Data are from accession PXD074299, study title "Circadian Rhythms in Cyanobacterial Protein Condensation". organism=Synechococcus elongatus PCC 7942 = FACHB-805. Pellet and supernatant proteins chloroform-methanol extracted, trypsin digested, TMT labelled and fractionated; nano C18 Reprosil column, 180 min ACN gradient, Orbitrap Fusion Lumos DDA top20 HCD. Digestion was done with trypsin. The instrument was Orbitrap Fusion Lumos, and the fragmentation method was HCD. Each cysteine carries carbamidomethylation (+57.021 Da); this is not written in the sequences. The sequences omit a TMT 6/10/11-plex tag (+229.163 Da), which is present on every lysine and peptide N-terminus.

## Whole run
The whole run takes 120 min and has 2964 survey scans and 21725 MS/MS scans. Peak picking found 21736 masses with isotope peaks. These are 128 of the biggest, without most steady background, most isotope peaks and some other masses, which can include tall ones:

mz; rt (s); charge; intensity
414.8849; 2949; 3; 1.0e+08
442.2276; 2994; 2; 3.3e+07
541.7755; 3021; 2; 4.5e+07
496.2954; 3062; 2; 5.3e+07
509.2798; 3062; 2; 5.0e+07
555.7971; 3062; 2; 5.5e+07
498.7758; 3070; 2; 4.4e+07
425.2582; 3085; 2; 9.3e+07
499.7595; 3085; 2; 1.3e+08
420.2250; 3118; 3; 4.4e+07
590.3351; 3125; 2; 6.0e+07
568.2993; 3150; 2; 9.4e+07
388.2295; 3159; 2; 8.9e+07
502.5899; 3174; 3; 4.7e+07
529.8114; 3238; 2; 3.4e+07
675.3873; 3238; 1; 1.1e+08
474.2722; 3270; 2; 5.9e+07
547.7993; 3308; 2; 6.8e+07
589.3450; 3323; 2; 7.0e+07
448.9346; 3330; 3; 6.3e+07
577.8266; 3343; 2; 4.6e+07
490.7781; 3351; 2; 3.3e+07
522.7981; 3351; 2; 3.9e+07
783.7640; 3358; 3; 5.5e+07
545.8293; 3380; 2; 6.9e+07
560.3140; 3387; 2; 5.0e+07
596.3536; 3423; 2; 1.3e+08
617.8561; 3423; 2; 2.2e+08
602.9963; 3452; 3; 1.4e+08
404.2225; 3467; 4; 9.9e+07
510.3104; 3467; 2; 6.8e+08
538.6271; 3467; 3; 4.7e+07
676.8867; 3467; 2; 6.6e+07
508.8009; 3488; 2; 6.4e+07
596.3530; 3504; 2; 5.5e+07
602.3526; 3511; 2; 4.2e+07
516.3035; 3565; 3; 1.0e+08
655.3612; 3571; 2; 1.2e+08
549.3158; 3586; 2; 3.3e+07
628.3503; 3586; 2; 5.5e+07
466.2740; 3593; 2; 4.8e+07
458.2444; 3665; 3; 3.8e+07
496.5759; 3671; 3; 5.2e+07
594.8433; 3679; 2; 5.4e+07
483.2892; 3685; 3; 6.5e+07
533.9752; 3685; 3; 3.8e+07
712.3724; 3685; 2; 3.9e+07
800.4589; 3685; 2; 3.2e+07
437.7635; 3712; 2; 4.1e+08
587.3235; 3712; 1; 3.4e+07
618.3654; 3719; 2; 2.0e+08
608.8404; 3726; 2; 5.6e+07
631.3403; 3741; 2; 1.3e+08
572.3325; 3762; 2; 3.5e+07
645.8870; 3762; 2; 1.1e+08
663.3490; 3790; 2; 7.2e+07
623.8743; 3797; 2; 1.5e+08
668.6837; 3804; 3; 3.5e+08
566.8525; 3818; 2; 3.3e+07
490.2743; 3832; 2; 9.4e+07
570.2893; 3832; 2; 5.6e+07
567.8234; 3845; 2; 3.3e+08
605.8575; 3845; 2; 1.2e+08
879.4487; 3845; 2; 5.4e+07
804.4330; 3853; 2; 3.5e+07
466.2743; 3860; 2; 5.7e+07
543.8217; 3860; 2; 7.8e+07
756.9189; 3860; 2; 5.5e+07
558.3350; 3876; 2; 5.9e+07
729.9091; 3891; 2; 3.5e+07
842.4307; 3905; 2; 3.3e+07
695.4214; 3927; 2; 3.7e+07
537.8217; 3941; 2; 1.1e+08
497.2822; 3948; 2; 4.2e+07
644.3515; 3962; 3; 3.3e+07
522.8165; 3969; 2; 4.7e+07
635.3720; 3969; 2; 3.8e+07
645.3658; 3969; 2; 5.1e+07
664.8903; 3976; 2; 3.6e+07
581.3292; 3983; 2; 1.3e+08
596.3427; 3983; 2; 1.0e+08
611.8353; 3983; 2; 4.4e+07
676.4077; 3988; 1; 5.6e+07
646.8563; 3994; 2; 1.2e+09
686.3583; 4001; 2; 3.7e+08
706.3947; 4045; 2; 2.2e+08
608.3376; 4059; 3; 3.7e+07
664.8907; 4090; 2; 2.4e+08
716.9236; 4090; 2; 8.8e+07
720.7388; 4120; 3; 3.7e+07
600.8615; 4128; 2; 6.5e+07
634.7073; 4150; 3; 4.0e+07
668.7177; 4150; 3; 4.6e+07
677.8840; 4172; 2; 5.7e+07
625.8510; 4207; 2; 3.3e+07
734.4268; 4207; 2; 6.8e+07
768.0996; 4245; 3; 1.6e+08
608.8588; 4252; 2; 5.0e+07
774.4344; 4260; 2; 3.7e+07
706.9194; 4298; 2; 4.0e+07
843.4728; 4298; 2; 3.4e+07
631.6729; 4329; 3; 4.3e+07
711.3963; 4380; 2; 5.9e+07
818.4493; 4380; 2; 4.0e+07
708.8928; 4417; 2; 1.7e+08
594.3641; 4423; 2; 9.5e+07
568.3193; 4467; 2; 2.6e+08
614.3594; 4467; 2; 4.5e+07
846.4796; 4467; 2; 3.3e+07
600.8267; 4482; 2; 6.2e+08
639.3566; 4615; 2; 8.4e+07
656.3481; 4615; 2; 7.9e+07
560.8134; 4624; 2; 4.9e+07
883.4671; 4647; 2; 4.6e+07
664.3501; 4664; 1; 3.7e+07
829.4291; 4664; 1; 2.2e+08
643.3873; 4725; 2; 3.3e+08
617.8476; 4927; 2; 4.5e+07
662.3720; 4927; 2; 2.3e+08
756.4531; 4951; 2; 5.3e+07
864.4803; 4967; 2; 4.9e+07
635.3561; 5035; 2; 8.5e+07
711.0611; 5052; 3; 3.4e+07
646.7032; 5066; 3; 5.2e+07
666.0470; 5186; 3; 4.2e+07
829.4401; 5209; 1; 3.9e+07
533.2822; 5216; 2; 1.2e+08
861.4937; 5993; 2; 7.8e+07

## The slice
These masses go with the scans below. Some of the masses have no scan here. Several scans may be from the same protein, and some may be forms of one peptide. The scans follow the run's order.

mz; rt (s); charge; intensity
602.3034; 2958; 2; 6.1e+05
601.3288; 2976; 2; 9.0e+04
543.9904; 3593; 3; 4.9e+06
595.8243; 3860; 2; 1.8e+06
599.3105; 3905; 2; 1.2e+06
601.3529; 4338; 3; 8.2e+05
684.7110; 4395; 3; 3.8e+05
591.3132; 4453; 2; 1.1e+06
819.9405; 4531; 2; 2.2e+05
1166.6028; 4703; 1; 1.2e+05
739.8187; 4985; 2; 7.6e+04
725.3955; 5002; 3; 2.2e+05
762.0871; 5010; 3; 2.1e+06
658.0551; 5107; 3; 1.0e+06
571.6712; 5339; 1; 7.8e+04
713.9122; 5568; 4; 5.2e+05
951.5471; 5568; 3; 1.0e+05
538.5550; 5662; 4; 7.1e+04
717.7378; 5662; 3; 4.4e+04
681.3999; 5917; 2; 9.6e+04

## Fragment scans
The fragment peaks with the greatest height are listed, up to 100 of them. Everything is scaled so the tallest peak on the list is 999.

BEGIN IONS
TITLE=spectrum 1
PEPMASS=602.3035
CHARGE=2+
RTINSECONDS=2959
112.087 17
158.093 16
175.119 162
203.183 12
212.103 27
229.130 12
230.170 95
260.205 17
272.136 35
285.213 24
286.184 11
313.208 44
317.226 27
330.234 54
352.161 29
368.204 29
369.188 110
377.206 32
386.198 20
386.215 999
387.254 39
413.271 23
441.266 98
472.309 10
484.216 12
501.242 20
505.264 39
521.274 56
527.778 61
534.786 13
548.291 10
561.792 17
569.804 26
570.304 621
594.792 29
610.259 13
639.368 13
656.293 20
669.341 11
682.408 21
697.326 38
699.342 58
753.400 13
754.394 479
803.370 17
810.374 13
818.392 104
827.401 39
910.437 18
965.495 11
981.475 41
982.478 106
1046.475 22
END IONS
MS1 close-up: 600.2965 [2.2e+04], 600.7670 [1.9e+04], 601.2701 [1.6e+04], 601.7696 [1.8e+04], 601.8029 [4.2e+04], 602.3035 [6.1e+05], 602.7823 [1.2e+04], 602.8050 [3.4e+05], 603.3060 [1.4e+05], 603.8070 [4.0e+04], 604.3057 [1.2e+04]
What it could be:
- M(+15.99)QPTDPNR: 99%
Source protein: Chaperone protein ClpB 2 (clpB2, O34209)
Interpreted peaks: y3 = 386.215 | precursor-CH4SO^2+ = 570.304 | b5-CH4SO = 754.394 | y1 = 175.119 | y3-NH3 = 369.188 | b5 = 818.392 | b2-CH4SO = 441.266 | whole tag = 230.170 | y6 = 699.342 | y7 = 827.401 | b2 = 505.264 | y2-NH3 = 272.136 | b1 = 377.206 | y3-H2O = 368.204 | int(PN) = 212.103 | y4 = 501.242 | Imm-R-NH3 = 112.087 | y1-NH3 = 158.093 | b4-CH4SO = 639.368 | y7-NH3 = 810.374 | y4-NH3 = 484.216 | b7-CH4SO = 965.495

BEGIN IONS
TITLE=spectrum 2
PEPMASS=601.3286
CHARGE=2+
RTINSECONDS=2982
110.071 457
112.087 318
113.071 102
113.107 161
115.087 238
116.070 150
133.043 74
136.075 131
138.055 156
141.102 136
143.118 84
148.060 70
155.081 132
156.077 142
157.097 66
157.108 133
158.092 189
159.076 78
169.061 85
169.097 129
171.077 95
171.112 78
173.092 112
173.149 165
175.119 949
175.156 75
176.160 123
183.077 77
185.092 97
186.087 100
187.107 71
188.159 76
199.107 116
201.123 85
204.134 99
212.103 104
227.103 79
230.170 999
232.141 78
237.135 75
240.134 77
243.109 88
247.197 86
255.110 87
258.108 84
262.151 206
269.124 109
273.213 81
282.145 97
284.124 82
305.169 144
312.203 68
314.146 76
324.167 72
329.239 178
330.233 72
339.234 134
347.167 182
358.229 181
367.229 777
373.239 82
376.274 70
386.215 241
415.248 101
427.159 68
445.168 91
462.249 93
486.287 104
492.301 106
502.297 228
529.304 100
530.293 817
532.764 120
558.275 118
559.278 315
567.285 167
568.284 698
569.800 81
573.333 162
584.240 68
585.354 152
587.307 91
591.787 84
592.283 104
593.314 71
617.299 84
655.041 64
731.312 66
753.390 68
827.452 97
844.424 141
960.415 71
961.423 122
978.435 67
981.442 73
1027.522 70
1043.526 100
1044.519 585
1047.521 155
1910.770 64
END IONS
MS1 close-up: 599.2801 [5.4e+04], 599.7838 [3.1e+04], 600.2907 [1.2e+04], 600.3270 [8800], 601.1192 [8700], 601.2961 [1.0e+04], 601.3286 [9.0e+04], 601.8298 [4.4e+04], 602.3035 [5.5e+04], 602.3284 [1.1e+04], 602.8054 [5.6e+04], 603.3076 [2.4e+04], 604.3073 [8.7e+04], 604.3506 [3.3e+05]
What it could be:
- QQVNQAER: 90%
Source protein: Chaperone protein ClpB 2 (clpB2, O34209)
Interpreted peaks: whole tag = 230.170 | y1 = 175.119 | Imm-R-NH3 = 112.087 | y1-NH3 = 158.092 | b1 = 358.229 | b3 = 585.354 | y7 = 844.424 | y1-H2O = 157.108 | b2 = 486.287 | b5 = 827.452 | y5 = 617.299 | a1 = 330.233 | b7 = 1027.522

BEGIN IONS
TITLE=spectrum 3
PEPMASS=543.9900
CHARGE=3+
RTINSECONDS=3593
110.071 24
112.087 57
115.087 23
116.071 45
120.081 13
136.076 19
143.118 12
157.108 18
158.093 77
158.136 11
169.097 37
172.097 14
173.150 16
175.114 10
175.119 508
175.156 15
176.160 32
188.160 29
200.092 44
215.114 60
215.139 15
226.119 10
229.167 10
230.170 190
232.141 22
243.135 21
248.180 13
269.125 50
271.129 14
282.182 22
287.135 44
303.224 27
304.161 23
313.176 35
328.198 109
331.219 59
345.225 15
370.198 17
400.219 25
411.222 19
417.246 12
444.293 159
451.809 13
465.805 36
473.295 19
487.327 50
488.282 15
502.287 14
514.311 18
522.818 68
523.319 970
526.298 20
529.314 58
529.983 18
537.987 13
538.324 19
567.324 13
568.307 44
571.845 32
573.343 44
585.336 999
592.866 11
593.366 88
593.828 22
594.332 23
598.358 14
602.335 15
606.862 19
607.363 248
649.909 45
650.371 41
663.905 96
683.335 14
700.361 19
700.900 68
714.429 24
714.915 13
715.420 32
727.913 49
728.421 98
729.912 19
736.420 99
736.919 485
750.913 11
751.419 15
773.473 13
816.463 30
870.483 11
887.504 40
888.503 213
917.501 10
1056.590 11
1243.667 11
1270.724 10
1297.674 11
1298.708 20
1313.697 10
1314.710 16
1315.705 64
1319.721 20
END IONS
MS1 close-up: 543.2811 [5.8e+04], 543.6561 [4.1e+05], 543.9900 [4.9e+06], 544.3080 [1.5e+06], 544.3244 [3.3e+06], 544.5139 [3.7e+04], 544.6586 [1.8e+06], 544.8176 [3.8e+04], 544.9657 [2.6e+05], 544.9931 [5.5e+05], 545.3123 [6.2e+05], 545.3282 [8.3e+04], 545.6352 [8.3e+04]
What it could be:
- TIEKDPALER: 99%
Source protein: Chaperone protein ClpB 2 (clpB2, O34209)
Interpreted peaks: y5 = 585.336 | b5^2+ = 523.319 | y1 = 175.119 | b7^2+ = 607.363 | whole tag = 230.170 | b9^2+ = 728.421 | b8^2+ = 663.905 | y1-NH3 = 158.093 | b1 = 331.219 | y7^2+ = 529.314 | Imm-R-NH3 = 112.087 | y5-NH3 = 568.307 | b3 = 573.343 | y2-NH3 = 287.135 | y9^2+ = 650.371 | int(PA) = 169.097 | b4^2+ = 465.805 | b6^2+ = 571.845 | int(IEKD) = 715.420 | a1 = 303.224 | y3-NH3 = 400.219 | y2 = 304.161 | int(PAL) = 282.182 | int(IE) = 243.135 | y6 = 700.361 | int(PALE) = 411.222 | int(KD) = 473.295 | precursor-H2O^3+ isotope = 538.324 | y1-H2O = 157.108 | b5-H2O^2+ = 514.311 | int(IE-CO) = 215.139 | y4 = 488.282 | int(EKD) = 602.335 | b7-H2O^2+ = 598.358 | y6-NH3 = 683.335 | y5-H2O = 567.324 | precursor-H2O^3+ = 537.987 | y3 = 417.246

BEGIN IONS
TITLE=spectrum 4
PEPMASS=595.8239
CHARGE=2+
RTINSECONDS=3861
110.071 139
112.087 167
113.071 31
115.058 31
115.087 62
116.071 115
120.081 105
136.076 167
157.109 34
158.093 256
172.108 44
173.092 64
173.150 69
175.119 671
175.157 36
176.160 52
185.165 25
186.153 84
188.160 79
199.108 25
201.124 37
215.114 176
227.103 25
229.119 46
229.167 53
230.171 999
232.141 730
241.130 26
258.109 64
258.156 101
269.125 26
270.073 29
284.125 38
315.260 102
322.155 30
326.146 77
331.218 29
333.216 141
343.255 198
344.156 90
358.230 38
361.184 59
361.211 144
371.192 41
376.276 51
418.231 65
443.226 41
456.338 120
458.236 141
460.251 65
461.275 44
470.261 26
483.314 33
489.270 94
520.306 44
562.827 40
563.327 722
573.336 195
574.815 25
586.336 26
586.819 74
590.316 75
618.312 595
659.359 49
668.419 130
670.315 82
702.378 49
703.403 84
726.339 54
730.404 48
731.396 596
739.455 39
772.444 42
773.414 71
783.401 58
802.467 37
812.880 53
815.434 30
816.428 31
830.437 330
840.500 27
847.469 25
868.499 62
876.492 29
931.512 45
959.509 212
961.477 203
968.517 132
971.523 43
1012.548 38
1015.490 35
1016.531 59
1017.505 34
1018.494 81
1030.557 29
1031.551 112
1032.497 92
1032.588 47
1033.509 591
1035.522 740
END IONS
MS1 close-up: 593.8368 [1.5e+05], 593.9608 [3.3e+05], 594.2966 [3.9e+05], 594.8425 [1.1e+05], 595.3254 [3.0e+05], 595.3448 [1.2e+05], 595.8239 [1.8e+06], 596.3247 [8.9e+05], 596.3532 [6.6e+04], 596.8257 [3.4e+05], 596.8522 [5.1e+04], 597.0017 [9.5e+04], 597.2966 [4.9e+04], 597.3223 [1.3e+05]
What it could be:
- MGAELVEGR: 99%
Source protein: Circularly permuted ATP-grasp type 2 domain-containing protein (Synpcc7942_1032, Q31PF7)
Interpreted peaks: whole tag = 230.171 | y2 = 232.141 | y1 = 175.119 | b5 = 731.396 | b4 = 618.312 | y1-NH3 = 158.093 | b7 = 959.509 | y5 = 573.336 | y2-NH3 = 215.114 | Imm-R-NH3 = 112.087 | b1 = 361.211 | a1 = 333.216 | b3 = 489.270 | y3-NH3 = 344.156 | a5 = 703.403 | a4 = 590.316 | precursor-H2O^2+ = 586.819 | y7 = 773.414 | y4 = 460.251 | b2 = 418.231 | int(GAE) = 258.109 | y3 = 361.184 | b8 = 1016.531 | y6 = 702.378 | a7 = 931.512 | a3 = 461.275 | y4-NH3 = 443.226 | int(GAEL) = 371.192 | y1-H2O = 157.109

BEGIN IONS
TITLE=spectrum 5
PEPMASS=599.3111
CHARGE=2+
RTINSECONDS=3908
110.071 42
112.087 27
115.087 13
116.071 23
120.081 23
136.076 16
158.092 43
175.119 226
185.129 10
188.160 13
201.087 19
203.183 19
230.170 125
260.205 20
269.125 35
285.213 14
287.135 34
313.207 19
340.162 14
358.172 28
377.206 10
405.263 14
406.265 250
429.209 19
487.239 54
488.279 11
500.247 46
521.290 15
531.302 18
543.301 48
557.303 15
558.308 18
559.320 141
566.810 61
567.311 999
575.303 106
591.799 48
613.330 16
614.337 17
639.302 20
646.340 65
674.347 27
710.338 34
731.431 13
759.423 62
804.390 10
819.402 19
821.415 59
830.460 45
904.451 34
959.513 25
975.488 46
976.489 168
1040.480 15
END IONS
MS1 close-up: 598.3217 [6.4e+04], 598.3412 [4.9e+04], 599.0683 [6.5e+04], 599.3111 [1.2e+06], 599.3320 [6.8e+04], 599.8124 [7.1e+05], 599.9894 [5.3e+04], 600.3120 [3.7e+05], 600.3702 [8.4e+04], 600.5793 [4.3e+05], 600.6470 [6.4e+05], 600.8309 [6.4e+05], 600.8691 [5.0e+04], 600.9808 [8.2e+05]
What it could be:
- M(+15.99)FDALAER: 99%
Source protein: Signal recognition particle protein (ffh, Q55311)
Interpreted peaks: precursor-CH4SO^2+ = 567.311 | y1 = 175.119 | y5 = 559.320 | whole tag = 230.170 | b3-CH4SO = 575.303 | b4-CH4SO = 646.340 | b5-CH4SO = 759.423 | y7 = 821.415 | b6-CH4SO = 830.460 | y1-NH3 = 158.092 | b4 = 710.338 | y2-NH3 = 287.135 | y3-NH3 = 358.172 | Imm-R-NH3 = 112.087 | y6 = 674.347 | b7-CH4SO = 959.513 | Imm-F = 120.081 | b3 = 639.302 | y4 = 488.279 | b1 = 377.206 | y7-NH3 = 804.390

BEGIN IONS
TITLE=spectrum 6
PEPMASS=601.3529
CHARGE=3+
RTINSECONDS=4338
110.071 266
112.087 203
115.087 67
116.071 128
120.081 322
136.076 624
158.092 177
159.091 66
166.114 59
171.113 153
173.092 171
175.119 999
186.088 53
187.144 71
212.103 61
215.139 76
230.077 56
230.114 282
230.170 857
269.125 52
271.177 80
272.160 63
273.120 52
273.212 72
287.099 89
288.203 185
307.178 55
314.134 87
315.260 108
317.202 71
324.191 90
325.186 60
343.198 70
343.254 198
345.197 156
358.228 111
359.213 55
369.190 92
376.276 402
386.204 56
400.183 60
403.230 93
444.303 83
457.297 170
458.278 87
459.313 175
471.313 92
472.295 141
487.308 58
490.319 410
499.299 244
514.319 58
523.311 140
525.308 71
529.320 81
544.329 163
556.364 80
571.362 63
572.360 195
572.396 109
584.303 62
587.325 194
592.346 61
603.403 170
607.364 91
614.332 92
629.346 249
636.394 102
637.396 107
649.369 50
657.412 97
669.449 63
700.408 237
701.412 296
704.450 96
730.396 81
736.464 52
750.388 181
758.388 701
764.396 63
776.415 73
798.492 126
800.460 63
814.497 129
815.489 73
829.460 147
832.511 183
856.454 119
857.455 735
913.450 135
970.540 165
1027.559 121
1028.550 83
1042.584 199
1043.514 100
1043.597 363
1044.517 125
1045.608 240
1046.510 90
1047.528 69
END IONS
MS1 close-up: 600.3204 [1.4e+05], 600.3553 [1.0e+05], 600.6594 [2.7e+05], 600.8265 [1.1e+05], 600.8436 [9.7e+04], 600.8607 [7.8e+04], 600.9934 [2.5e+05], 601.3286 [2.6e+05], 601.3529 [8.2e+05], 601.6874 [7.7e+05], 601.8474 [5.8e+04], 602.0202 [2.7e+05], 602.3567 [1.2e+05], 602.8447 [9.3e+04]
What it could be:
- QVGDEVIGATLNK: 99%
Source protein: Probable copper-transporting ATPase PacS (pacS, P37279)
Interpreted peaks: whole tag = 230.170 | b6 = 857.455 | b5 = 758.388 | y2 = 490.319 | y1 = 376.276 | int(GAT) = 230.114 | b4 = 629.346 | y6 = 832.511 | b2 = 457.297 | y3 = 603.403 | b7 = 970.540 | a6 = 829.460 | y6-H2O = 814.497 | b8 = 1027.559 | b1 = 358.228 | y4 = 704.450 | b8 isotope = 1028.550 | a5 = 730.396 | y6-NH3 = 815.489 | int(IGAT) = 343.198 | int(GAT-H2O) = 212.103 | b3 = 514.319

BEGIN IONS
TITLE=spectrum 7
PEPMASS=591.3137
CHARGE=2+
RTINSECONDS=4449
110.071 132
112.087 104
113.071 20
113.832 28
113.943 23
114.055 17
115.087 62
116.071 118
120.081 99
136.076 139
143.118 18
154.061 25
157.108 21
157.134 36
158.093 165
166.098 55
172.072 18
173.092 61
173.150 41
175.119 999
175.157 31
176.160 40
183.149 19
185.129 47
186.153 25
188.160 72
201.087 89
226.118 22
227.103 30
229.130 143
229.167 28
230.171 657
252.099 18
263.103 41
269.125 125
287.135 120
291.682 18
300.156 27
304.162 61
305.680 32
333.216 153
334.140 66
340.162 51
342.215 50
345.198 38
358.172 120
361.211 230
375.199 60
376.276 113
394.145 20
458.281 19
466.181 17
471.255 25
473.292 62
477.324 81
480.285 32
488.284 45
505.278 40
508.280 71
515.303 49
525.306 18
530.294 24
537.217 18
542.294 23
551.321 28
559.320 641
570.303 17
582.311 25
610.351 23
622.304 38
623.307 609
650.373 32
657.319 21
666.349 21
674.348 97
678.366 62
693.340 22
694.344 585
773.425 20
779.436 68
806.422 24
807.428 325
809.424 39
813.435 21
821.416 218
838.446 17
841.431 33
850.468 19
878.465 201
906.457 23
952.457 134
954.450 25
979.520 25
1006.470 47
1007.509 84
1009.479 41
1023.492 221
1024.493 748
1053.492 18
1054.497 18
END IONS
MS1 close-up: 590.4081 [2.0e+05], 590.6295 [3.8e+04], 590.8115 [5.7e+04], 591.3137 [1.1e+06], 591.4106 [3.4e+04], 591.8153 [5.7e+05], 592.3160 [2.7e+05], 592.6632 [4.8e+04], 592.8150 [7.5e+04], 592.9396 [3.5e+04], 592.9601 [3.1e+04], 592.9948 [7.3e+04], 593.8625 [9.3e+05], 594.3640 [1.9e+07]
Against scan 5, the neutral mass is about 15.99 Da lighter. The peaks in common include that scan's y1, y4, y5, y6 and y7. Moved by the same mass: that scan's b1 to 361.211, b3 to 623.307, b4 to 694.344.
What it could be:
- MFDALAER: 99%
Source protein: Signal recognition particle protein (ffh, Q55311)
Interpreted peaks: y1 = 175.119 | whole tag = 230.171 | y5 = 559.320 | b3 = 623.307 | b4 = 694.344 | b5 = 807.428 | b1 = 361.211 | y7 = 821.416 | b6 = 878.465 | y1-NH3 = 158.093 | a1 = 333.216 | y2-NH3 = 287.135 | y3-NH3 = 358.172 | Imm-R-NH3 = 112.087 | Imm-F = 120.081 | y6 = 674.348 | int(AE) = 201.087 | b7 = 1007.509 | b2 = 508.280 | a5 = 779.436 | int(FDA) = 334.140 | int(AE-CO) = 173.092 | y2 = 304.162 | y3 = 375.199 | int(AL) = 185.129 | y4 = 488.284 | int(FD) = 263.103 | int(AL-CO) = 157.134 | a2 = 480.285 | int(DAL) = 300.156 | a7 = 979.520 | y4-NH3 = 471.255 | precursor-H2O^2+ = 582.311 | y5-NH3 = 542.294 | y6-NH3 = 657.319 | y1-H2O = 157.108 | a4 = 666.349 | a6 = 850.468

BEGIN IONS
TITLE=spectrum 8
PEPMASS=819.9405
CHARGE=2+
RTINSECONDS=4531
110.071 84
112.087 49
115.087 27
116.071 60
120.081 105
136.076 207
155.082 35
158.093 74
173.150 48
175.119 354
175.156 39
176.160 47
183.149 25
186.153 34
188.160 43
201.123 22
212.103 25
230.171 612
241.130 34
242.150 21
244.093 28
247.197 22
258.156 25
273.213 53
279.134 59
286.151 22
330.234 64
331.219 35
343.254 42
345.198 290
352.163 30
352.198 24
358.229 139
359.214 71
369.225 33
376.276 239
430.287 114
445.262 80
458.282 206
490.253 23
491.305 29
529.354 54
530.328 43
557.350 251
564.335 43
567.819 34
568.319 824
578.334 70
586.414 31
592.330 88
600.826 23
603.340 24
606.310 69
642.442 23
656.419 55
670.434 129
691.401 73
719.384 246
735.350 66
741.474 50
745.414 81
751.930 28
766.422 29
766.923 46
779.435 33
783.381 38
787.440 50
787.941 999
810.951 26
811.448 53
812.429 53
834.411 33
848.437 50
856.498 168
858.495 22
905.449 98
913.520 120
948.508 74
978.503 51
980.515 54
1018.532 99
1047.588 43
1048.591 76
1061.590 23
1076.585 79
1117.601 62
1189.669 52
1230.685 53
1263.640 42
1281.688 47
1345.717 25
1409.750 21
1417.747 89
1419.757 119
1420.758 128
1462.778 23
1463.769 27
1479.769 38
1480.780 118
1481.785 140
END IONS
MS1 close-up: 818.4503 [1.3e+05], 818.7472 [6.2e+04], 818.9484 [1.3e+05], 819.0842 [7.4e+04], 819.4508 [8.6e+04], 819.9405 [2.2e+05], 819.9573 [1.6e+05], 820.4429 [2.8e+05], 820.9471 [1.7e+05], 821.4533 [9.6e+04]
What it could be:
- DLVIADGYLQM(+15.99)R: 99%
Source protein: Circularly permuted ATP-grasp type 2 domain-containing protein (Synpcc7942_1032, Q31PF7)
Interpreted peaks: precursor-CH4SO^2+ = 787.941 | whole tag = 230.171 | y1 = 175.119 | b1 = 345.198 | b3 = 557.350 | y6-CH4SO = 719.384 | Imm-Y = 136.076 | b2 = 458.282 | b6 = 856.498 | b4 = 670.434 | b7 = 913.520 | a2 = 430.287 | y9-CH4SO = 1018.532 | y8-CH4SO = 905.449 | b8 = 1076.585 | a8 = 1048.591 | y1-NH3 = 158.093 | y10-CH4SO = 1117.601 | a3 = 529.354 | y11-CH4SO = 1230.685 | b9 = 1189.669 | b5 = 741.474 | Imm-R-NH3 = 112.087 | y6 = 783.381 | y7-CH4SO = 834.411 | int(ADG) = 244.093 | y2-CH4SO = 258.156 | a4 = 642.442
Likely co-fragmented peptide: QSFVQELSDK, charge 2, m/z 819.96; its peaks: y1 = 376.276 | b2 = 445.262 | y2 = 491.305 | y3 = 578.334 | b3 = 592.330 | b4 = 691.401 | b6 = 948.508 | y7 = 1047.588 | b7 = 1061.590 | b9 = 1263.640 | y9 = 1281.688

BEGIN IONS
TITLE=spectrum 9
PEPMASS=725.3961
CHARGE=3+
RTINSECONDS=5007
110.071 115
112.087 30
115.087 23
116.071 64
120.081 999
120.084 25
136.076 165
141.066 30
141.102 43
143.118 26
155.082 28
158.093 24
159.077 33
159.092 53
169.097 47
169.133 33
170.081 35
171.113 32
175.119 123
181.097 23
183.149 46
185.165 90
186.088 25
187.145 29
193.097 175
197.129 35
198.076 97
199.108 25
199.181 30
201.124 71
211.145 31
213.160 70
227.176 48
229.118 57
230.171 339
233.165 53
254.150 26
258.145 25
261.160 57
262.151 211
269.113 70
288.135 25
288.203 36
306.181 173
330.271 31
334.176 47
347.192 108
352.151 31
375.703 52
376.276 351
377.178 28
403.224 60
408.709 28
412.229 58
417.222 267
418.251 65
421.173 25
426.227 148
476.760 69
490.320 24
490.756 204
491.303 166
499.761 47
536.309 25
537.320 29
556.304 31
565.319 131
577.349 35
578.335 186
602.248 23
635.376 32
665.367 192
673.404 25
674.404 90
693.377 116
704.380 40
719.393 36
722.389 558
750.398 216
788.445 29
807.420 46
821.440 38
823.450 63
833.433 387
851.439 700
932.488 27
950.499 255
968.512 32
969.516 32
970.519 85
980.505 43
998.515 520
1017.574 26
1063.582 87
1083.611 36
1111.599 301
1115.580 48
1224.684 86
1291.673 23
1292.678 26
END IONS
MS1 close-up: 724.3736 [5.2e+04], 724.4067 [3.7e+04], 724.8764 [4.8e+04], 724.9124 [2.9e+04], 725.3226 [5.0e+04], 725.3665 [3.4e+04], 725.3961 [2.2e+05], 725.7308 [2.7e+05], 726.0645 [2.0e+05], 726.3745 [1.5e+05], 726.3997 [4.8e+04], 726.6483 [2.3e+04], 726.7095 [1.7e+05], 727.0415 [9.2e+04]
What it could be:
- STFQGTFLLVEGSSDK: 80%
- STFQGTFLLEVGSSDK: 20%
Source protein: DUF4435 domain-containing protein (Synpcc7942_0180, Q31RV7), if the peptide is right
Interpreted peaks for the leading candidate: Imm-F = 120.081 | b6 = 851.439 | y5 = 722.389 | b7 = 998.515 | b6-H2O = 833.433 | y1 = 376.276 | whole tag = 230.171 | b8 = 1111.599 | y7 = 950.499 | b5 = 750.398 | y4 = 665.367 | y3 = 578.335 | y2 = 491.303 | b3 = 565.319 | b4 = 693.377 | int(LV-CO) = 185.165 | y8 = 1063.582 | b9 = 1224.684 | a7 = 970.519 | int(VE-CO) = 201.124 | int(LV) = 213.160 | b2 = 418.251 | a6 = 823.450 | int(VE) = 229.118 | int(FL) = 261.160 | int(FL-CO) = 233.165 | int(LL) = 227.176 | b7-H2O = 980.505 | y5-H2O = 704.380 | precursor-H2O^3+ = 719.393 | a8 = 1083.611 | int(GT) = 159.077 | int(GT-H2O) = 141.066 | int(LL-CO) = 199.181 | a3 = 537.320 | int(TFQ) = 377.178 | y7-H2O = 932.488 | int(QG) = 186.088 | int(QG-CO) = 158.093

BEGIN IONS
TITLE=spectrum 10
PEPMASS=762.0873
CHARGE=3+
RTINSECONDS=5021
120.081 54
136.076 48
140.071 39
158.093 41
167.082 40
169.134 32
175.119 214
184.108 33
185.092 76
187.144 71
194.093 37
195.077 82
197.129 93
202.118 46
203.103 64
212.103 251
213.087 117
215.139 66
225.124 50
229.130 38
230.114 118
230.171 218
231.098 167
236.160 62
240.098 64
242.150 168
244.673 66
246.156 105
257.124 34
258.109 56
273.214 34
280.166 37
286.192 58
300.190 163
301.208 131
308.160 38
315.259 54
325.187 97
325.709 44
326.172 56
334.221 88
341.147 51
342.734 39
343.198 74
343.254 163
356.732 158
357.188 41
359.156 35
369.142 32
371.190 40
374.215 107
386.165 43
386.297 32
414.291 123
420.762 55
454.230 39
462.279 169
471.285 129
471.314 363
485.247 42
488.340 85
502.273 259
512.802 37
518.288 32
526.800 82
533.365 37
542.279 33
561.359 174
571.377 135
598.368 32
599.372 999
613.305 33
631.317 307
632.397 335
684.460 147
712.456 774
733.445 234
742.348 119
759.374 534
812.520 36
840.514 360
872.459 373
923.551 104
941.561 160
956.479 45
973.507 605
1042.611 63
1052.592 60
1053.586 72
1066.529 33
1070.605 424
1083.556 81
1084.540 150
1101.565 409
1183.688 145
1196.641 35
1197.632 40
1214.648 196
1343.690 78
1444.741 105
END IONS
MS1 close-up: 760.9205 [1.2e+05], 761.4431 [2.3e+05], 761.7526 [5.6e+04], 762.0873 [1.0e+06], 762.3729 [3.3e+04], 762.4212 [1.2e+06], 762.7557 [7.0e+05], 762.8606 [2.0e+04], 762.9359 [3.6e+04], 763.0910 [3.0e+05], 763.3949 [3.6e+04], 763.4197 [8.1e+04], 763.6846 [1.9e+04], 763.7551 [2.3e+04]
What it could be:
- LQQIQTELQTLQEQQAR: 99%
Source protein: Chaperone protein ClpB 2 (clpB2, O34209)
Interpreted peaks: b3 = 599.372 | b4 = 712.456 | y8 = 973.507 | y6 = 759.374 | b7 = 1070.605 | y9 = 1101.565 | y7 = 872.459 | b2 = 471.314 | b5 = 840.514 | y5 = 631.317 | y4 = 502.273 | int(QT-H2O) = 212.103 | whole tag = 230.171 | y1 = 175.119 | y10 = 1214.648 | int(QI) = 242.150 | int(TE) = 231.098 | b1 = 343.254 | b6 = 941.561 | y9-NH3 = 1084.540 | a4 = 684.460 | b8 = 1183.688 | a3 = 571.377 | y6-NH3 = 742.348 | int(QT) = 230.114 | int(TE-H2O) = 213.087 | y3 = 374.215 | y2 = 246.156 | y12 = 1444.741 | b6-H2O = 923.551 | int(IQT-H2O) = 325.187 | int(TL-H2O) = 197.129 | y9-H2O = 1083.556 | y11 = 1343.690 | int(IQT) = 343.198 | b7-NH3 = 1053.586 | int(TL-CO) = 187.144 | int(TL) = 215.139 | int(QE-H2O) = 240.098 | int(TE-CO) = 203.103 | a7 = 1042.611 | b7-H2O = 1052.592 | int(QE) = 258.109 | a1 = 315.259 | int(QTE-H2O) = 341.147 | int(QT-CO) = 202.118 | y8-NH3 = 956.479 | int(QEQ) = 386.165 | y4-NH3 = 485.247 | y1-NH3 = 158.093 | y3-NH3 = 357.188 | y10-NH3 = 1197.632 | int(ELQ) = 371.190 | y2-NH3 = 229.130 | a5 = 812.520 | y10-H2O = 1196.641 | int(QTE) = 359.156 | int(QQ) = 257.124 | y9-H2O^2+ = 542.279 | y5-H2O = 613.305

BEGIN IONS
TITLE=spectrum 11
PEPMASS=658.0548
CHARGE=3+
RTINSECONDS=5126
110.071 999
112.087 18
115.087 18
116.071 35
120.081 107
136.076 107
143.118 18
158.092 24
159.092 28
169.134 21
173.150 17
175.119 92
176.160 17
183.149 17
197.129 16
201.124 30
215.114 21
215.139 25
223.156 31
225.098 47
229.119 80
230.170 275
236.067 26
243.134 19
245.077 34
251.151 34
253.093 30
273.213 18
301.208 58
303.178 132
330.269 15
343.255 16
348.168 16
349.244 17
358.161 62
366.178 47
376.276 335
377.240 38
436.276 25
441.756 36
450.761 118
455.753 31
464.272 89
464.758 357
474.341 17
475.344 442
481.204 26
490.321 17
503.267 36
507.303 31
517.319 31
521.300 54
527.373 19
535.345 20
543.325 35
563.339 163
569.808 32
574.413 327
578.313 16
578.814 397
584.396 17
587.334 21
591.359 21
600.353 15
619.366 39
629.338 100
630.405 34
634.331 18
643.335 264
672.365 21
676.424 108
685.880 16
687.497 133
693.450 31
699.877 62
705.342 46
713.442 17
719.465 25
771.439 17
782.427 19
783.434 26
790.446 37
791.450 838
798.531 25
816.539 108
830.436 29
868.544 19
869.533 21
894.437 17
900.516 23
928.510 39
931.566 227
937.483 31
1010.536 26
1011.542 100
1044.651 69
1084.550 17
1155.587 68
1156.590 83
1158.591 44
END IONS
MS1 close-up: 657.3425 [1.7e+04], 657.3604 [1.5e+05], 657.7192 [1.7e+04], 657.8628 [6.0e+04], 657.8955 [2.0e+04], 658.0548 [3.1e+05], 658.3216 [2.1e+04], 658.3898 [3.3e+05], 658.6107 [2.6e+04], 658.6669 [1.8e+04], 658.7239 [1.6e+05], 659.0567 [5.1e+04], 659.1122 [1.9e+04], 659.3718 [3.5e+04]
What it could be:
- AYVLDHLDELVVK: 99%
Source protein: Circularly permuted ATP-grasp type 2 domain-containing protein (Synpcc7942_1032, Q31PF7)
Interpreted peaks: Imm-H = 110.071 | b5 = 791.450 | y2 = 475.344 | b8^2+ = 578.814 | b6^2+ = 464.758 | y1 = 376.276 | y3 = 574.413 | whole tag = 230.170 | b9^2+ = 643.335 | y6 = 931.566 | b3 = 563.339 | y4 = 687.497 | b4 = 676.424 | y5 = 816.539 | Imm-Y = 136.076 | b2 = 464.272 | int(LD) = 229.119 | y7 = 1044.651 | int(LDE) = 358.161 | b10^2+ = 699.877 | b1 = 301.208 | b7^2+ = 521.300 | int(LDH) = 366.178 | int(DH-CO) = 225.098 | b6 = 928.510 | int(HL) = 251.151 | int(DE) = 245.077 | b8-H2O^2+ = 569.808 | b6-H2O^2+ = 455.753 | int(HL-CO) = 223.156 | int(LD-CO) = 201.124 | int(DH) = 253.093 | int(DHLD) = 481.204 | int(EL-CO) = 215.139 | a2 = 436.276 | y5-H2O = 798.531 | a6 = 900.516 | y8^2+ = 591.359 | a3 = 535.345 | int(EL) = 243.134 | b9-H2O^2+ = 634.331 | a1 = 273.213

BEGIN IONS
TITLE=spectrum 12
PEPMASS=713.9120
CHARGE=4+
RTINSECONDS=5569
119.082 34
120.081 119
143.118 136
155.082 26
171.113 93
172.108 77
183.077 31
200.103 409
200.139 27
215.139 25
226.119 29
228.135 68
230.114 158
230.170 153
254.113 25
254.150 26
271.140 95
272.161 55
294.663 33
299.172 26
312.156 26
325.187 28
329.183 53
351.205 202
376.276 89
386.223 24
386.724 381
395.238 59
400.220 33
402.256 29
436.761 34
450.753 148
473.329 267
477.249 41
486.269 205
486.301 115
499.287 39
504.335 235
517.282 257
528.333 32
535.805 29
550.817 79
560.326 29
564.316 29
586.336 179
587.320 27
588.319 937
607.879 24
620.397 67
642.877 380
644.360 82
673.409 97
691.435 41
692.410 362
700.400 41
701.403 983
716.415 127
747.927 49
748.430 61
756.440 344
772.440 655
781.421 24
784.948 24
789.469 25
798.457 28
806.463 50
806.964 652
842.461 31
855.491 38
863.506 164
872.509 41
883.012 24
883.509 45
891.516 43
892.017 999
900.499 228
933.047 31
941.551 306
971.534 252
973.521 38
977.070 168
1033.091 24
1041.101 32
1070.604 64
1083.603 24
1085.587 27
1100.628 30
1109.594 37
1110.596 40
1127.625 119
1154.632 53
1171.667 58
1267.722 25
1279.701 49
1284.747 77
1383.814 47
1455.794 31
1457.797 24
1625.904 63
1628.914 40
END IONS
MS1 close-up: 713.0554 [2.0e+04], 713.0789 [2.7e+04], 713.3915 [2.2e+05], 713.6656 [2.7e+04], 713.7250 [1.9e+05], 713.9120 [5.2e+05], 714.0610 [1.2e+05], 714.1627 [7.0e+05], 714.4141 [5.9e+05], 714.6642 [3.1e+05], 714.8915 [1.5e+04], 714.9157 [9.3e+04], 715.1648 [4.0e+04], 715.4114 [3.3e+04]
What it could be:
- TADAIAQAVGITQVLAEVRPDQK: 99%
Source protein: Probable copper-transporting ATPase PacS (pacS, P37279)
Interpreted peaks: y14^2+ = 892.017 | b5 = 701.403 | b4 = 588.319 | b6 = 772.440 | y12^2+ = 806.964 | int(AQ) = 200.103 | y9^2+ = 642.877 | y10^2+ = 692.410 | y11^2+ = 756.440 | y15^2+ = 941.551 | b3 = 517.282 | b8 = 971.534 | y2 = 504.335 | b7 = 900.499 | y8^2+ = 586.336 | y16^2+ = 977.070 | y13^2+ = 863.506 | int(TQ) = 230.114 | whole tag = 230.170 | int(AV-CO) = 143.118 | y4 = 716.415 | b10 = 1127.625 | a5 = 673.409 | int(AQA) = 271.140 | int(AV) = 171.113 | y1 = 376.276 | y7^2+ = 550.817 | int(AQ-CO) = 172.108 | y9 = 1284.747 | int(QV) = 228.135 | b9 = 1070.604 | y11-NH3^2+ isotope = 748.430 | y8 = 1171.667 | int(GIT) = 272.161 | int(TQV) = 329.183 | y8-NH3 = 1154.632 | y11-NH3^2+ = 747.927 | y10 = 1383.814 | y14-NH3^2+ = 883.509 | y5 = 872.509 | b10-NH3 = 1110.596 | y5-NH3 = 855.491 | y5^2+ = 436.761 | int(GITQ) = 400.220 | y17^2+ = 1041.101 | y15-NH3^2+ = 933.047 | y7 = 1100.628 | b2 = 402.256 | a4 = 560.326 | y12-NH3^2+ = 798.457 | int(QV-CO) = 200.139 | int(QAV) = 299.172 | int(GIT-H2O) = 254.150 | y9-NH3 = 1267.722 | int(IT) = 215.139 | y14-H2O^2+ = 883.012 | y7-NH3 = 1083.603
Likely co-fragmented peptide: WVEPTELSEFAFPK, charge 3, m/z 713.39; its peaks: y2 = 473.329 | y3 = 620.397 | b3 = 644.360 | y4 = 691.435 | b5 = 842.461

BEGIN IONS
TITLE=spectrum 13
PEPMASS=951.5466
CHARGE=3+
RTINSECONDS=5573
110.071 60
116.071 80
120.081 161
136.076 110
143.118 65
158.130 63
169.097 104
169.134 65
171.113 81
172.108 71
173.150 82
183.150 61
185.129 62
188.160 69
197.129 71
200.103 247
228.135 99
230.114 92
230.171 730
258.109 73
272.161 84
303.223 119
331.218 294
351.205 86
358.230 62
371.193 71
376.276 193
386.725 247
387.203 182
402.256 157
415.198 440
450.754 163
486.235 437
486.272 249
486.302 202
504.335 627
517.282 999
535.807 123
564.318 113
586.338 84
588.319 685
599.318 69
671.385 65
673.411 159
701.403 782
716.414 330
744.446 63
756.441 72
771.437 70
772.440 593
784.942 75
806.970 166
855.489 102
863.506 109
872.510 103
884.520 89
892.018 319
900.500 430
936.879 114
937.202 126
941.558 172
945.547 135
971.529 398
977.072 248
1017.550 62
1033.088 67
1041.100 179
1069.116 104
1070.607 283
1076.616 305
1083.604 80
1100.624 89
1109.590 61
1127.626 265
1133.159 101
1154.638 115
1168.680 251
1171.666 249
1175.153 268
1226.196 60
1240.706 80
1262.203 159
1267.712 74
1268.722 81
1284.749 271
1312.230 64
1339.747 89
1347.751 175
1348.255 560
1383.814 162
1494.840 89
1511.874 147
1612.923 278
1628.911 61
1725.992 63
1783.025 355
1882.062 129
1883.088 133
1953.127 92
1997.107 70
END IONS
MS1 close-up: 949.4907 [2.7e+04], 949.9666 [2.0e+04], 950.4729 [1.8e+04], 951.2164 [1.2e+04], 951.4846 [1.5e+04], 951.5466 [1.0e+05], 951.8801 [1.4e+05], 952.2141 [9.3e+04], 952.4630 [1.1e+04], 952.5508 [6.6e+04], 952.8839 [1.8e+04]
The same neutral mass as scan 12, in a different charge state and at about the same time. Recurring here: that scan's y10, y11^2+, y12^2+, y13^2+, y14^2+, y15^2+, y16^2+ and y17^2+.
What it could be:
- TADAIAQAVGITQVLAEVRPDQK: 99%
Source protein: Probable copper-transporting ATPase PacS (pacS, P37279)
Interpreted peaks: b3 = 517.282 | b5 = 701.403 | whole tag = 230.171 | b4 = 588.319 | y2 = 504.335 | b6 = 772.440 | b7 = 900.500 | b8 = 971.529 | y14 = 1783.025 | y4 = 716.414 | y14^2+ = 892.018 | y18^2+ = 1076.616 | b1 = 331.218 | b9 = 1070.607 | y12 = 1612.923 | y9 = 1284.749 | b21^2+ = 1175.153 | b10 = 1127.626 | y20^2+ = 1168.680 | y8 = 1171.666 | y16^2+ = 977.072 | int(AQ) = 200.103 | y1 = 376.276 | y17^2+ = 1041.100 | y15^2+ = 941.558 | y12^2+ = 806.970 | y10 = 1383.814 | a5 = 673.411 | b2 = 402.256 | y11 = 1511.874 | precursor-H2O^3+ = 945.547 | b17 isotope = 1883.088 | b17 = 1882.062 | a1 = 303.223 | y8-NH3 = 1154.638 | y13^2+ = 863.506 | b19^2+ = 1069.116 | y5 = 872.510 | y5-NH3 = 855.489 | y19^2+ = 1133.159 | int(QV) = 228.135 | int(TQ) = 230.114 | y16 = 1953.127 | y11-NH3 = 1494.840 | y7 = 1100.624 | int(GIT) = 272.161 | y8^2+ = 586.338 | y9-NH3 isotope = 1268.722 | int(AV) = 171.113 | b11 = 1240.706 | y7-NH3 = 1083.604 | y9-NH3 = 1267.712 | int(ADA) = 258.109 | y11^2+ = 756.441 | int(ADAI) = 371.193 | int(AQ-CO) = 172.108 | int(AV-CO) = 143.118 | y13 = 1725.992 | a6 = 744.446 | int(AI) = 185.129 | y21^2+ = 1226.196

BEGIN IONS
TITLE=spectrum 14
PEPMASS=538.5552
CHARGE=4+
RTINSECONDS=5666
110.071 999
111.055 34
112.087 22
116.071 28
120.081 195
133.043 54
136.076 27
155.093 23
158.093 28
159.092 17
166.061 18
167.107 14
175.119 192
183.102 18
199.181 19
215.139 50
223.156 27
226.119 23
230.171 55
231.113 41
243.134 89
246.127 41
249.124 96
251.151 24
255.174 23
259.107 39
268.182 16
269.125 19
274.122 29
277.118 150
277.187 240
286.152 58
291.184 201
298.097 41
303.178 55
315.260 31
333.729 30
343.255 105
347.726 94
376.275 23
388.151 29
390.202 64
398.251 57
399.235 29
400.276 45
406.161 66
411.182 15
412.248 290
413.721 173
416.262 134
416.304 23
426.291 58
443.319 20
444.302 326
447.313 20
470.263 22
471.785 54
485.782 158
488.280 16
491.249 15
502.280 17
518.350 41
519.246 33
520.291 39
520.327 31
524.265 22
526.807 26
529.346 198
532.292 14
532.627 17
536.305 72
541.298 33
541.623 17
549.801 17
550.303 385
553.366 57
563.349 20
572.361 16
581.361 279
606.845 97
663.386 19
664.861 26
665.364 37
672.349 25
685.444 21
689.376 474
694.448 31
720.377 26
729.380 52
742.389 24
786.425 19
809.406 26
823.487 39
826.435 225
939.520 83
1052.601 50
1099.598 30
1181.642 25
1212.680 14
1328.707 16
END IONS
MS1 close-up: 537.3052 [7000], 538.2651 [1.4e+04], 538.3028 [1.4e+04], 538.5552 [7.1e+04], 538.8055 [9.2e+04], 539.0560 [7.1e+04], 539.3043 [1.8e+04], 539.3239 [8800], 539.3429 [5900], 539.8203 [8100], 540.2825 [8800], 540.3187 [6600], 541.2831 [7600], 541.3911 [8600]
What it could be:
- LTHLEFELLHCLLQR: 99%
Source protein: DNA-binding dual master transcriptional regulator RpaA (rpaA, Q31S42)
Interpreted peaks: Imm-H = 110.071 | y5 = 689.376 | b7^2+ = 550.303 | b2 = 444.302 | b5^2+ = 412.248 | b3 = 581.361 | y6 = 826.435 | b3^2+ = 291.184 | y4 = 529.346 | Imm-F = 120.081 | y1 = 175.119 | y6^2+ = 413.721 | b6^2+ = 485.782 | int(EF) = 277.118 | y3 = 416.262 | b1 = 343.255 | b8^2+ = 606.845 | int(EF-CO) = 249.124 | b4^2+ = 347.726 | int(LE) = 243.134 | y7 = 939.520 | int(EFE) = 406.161 | int(LEF) = 390.202 | y2-NH3 = 286.152 | b2-H2O = 426.291 | y3-H2O = 398.251 | a3 = 553.366 | y2 = 303.178 | whole tag = 230.171 | Imm-C(cam) = 133.043 | y11^2+ = 729.380 | int(LE-CO) = 215.139 | y8 = 1052.601 | int(HC) = 298.097 | int(CL-CO) = 246.127 | int(EF-H2O) = 259.107 | b5 = 823.487 | y10^2+ isotope = 665.364 | int(LEFE) = 519.246 | b7-H2O^2+ = 541.298 | b4 = 694.448 | a1 = 315.260 | b7 = 1099.598 | y3-NH3 = 399.235 | int(CL) = 274.122 | int(EFE-H2O) = 388.151 | y1-NH3 = 158.093 | int(HL-CO) = 223.156 | y6-NH3 = 809.406 | y10^2+ = 664.861 | y11-H2O^2+ = 720.377 | y8^2+ = 526.807 | y5-NH3 = 672.349 | y9 = 1181.642 | int(HL) = 251.151 | a2 = 416.304 | int(LLHC) = 524.265 | y7^2+ = 470.263 | Imm-R-NH3 = 112.087 | b3-H2O = 563.349 | b9^2+ = 663.386 | b11^3+ = 541.623 | y10 = 1328.707 | b10^3+ = 488.280 | int(LHC) = 411.182 | b8 = 1212.680

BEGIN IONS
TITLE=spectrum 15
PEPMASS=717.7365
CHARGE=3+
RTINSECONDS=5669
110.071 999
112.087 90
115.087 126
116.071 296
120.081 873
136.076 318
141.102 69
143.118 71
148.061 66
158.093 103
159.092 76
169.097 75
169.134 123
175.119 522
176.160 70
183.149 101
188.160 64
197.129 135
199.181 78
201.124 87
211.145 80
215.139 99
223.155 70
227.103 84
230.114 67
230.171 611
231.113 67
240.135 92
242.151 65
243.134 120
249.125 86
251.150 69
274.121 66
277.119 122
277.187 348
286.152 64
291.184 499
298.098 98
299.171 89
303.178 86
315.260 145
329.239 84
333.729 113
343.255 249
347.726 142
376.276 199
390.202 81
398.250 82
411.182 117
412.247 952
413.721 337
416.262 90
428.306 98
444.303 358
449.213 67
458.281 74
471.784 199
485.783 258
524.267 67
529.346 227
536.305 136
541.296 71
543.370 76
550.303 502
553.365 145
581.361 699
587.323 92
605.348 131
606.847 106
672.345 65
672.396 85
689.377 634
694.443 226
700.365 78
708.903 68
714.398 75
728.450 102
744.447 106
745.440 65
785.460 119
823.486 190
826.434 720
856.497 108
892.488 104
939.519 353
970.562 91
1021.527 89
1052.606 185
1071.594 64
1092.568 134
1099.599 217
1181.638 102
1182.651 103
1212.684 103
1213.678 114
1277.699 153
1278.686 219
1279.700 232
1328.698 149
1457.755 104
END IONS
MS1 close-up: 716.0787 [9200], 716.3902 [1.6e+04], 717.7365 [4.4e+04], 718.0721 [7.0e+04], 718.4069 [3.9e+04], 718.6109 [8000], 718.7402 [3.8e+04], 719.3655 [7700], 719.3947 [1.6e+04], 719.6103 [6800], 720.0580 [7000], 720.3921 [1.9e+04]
Same neutral mass as scan 14, at another charge and at about the same time. Shared peaks include that scan's y3, y4, y5, y6, y6^2+, y7, y8 and y9.
What it could be:
- LTHLEFELLHCLLQR: 99%
Source protein: DNA-binding dual master transcriptional regulator RpaA (rpaA, Q31S42)
Interpreted peaks: Imm-H = 110.071 | b5^2+ = 412.247 | Imm-F = 120.081 | y6 = 826.434 | b3 = 581.361 | y5 = 689.377 | whole tag = 230.171 | y1 = 175.119 | b7^2+ = 550.303 | b3^2+ = 291.184 | b2 = 444.303 | y7 = 939.519 | y6^2+ = 413.721 | b6^2+ = 485.783 | b1 = 343.255 | y4 = 529.346 | b4 = 694.443 | b7 = 1099.599 | b5 = 823.486 | y8 = 1052.606 | a1 = 315.260 | a3 = 553.365 | b4^2+ = 347.726 | int(EF) = 277.119 | int(LE) = 243.134 | int(LHC) = 411.182 | b8 isotope = 1213.678 | b8^2+ = 606.847 | y11 = 1457.755 | y9 isotope = 1182.651 | y1-NH3 = 158.093 | b8 = 1212.684 | y9 = 1181.638 | int(LE-CO) = 215.139 | int(HC) = 298.098 | b6 = 970.562 | y3 = 416.262 | Imm-R-NH3 = 112.087 | y2 = 303.178 | int(EF-CO) = 249.125 | y3-H2O = 398.250 | int(LEF) = 390.202 | b7-H2O^2+ = 541.296 | int(HL-CO) = 223.155 | int(HL) = 251.150 | int(LLHC) = 524.267 | int(CL) = 274.121 | y5-NH3 = 672.345 | int(LQ) = 242.151 | a7 = 1071.594 | y2-NH3 = 286.152

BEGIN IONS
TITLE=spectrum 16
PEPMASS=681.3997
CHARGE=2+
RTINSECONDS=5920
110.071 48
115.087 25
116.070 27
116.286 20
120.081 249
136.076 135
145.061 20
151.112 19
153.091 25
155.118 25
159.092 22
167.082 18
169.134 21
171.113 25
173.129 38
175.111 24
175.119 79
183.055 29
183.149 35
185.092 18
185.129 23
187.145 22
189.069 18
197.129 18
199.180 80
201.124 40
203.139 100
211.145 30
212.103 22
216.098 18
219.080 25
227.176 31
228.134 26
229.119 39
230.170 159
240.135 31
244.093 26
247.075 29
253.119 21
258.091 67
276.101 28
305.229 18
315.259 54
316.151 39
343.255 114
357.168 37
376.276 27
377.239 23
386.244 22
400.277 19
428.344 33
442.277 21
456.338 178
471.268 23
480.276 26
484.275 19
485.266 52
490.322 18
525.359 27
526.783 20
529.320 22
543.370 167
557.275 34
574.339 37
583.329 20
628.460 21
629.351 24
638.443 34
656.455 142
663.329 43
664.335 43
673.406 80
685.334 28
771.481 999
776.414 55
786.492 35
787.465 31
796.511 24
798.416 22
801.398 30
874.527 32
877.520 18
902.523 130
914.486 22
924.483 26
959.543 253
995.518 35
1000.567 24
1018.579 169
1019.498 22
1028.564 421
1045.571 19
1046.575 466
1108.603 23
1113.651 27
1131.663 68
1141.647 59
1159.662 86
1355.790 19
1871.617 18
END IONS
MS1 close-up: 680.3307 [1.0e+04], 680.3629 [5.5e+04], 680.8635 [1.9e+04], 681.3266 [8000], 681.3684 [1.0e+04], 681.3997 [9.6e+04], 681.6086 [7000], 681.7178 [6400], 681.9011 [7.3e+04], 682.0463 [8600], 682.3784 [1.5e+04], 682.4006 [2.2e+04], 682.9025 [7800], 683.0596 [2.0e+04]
What it could be:
- LISLDMGSLIA: 99%
Source protein: Chaperone protein ClpB 2 (clpB2, O34209)
Interpreted peaks: b5 = 771.481 | b8 = 1046.575 | b8-H2O = 1028.564 | b7 = 959.543 | b2 = 456.338 | a8 = 1018.579 | b3 = 543.370 | whole tag = 230.170 | b4 = 656.455 | b6 = 902.523 | b1 = 343.255 | y2 = 203.139 | b9 = 1159.662 | int(LI-CO) = 199.180 | a9 = 1131.663 | int(MGS-H2O) = 258.091 | b9-H2O = 1141.647 | a1 = 315.259 | int(IS) = 201.124 | int(SLD) = 316.151 | int(LD) = 229.119 | int(IS-CO) = 173.129 | b4-H2O = 638.443 | a2 = 428.344 | a6 = 874.527 | int(LI) = 227.176 | int(DM) = 247.075 | int(MGS) = 276.101 | b3-H2O = 525.359 | int(DM-CO) = 219.080 | y2-H2O = 185.129 | a4 = 628.460 | int(GS) = 145.061 | int(MG) = 189.069

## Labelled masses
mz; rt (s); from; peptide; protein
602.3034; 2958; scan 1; M(+15.99)QPTDPNR; clpB2
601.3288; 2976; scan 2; QQVNQAER; clpB2
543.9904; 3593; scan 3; TIEKDPALER; clpB2
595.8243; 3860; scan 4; MGAELVEGR; Circularly permuted ATP-grasp type 2 domain-containing protein (Q31PF7)
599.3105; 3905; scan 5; M(+15.99)FDALAER; ffh
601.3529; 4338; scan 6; QVGDEVIGATLNK; pacS
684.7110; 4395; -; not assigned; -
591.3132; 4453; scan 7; MFDALAER; ffh
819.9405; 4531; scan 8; DLVIADGYLQM(+15.99)R; Circularly permuted ATP-grasp type 2 domain-containing protein (Q31PF7)
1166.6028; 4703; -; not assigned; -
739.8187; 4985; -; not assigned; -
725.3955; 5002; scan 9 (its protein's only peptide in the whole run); STFQGTFLLVEGSSDK (uncertain); DUF4435 domain-containing protein (Q31RV7), if the peptide is right (rests on one peptide)
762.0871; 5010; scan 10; LQQIQTELQTLQEQQAR; clpB2
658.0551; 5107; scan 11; AYVLDHLDELVVK; Circularly permuted ATP-grasp type 2 domain-containing protein (Q31PF7)
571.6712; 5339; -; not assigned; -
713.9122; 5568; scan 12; TADAIAQAVGITQVLAEVRPDQK; pacS
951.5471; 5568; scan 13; TADAIAQAVGITQVLAEVRPDQK; pacS
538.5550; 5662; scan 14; LTHLEFELLHCLLQR; rpaA
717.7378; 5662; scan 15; LTHLEFELLHCLLQR; rpaA
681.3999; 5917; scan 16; LISLDMGSLIA; clpB2

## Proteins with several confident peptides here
- Scans 1, 2, 3, 10 and 16: 5 peptides of Chaperone protein ClpB 2 (clpB2, O34209). These scans cover residues 1-8, 241-251, 328-337, 449-465 and 492-499 of its 895 residues.
- Scans 4, 8 and 11: 3 peptides of Circularly permuted ATP-grasp type 2 domain-containing protein (Synpcc7942_1032, Q31PF7). These scans cover residues 245-265 and 359-371 of its 488 residues.
- Scans 6, 12 and 13: 2 peptides of Probable copper-transporting ATPase PacS (pacS, P37279). These scans cover residues 296-308 and 593-615 of its 747 residues.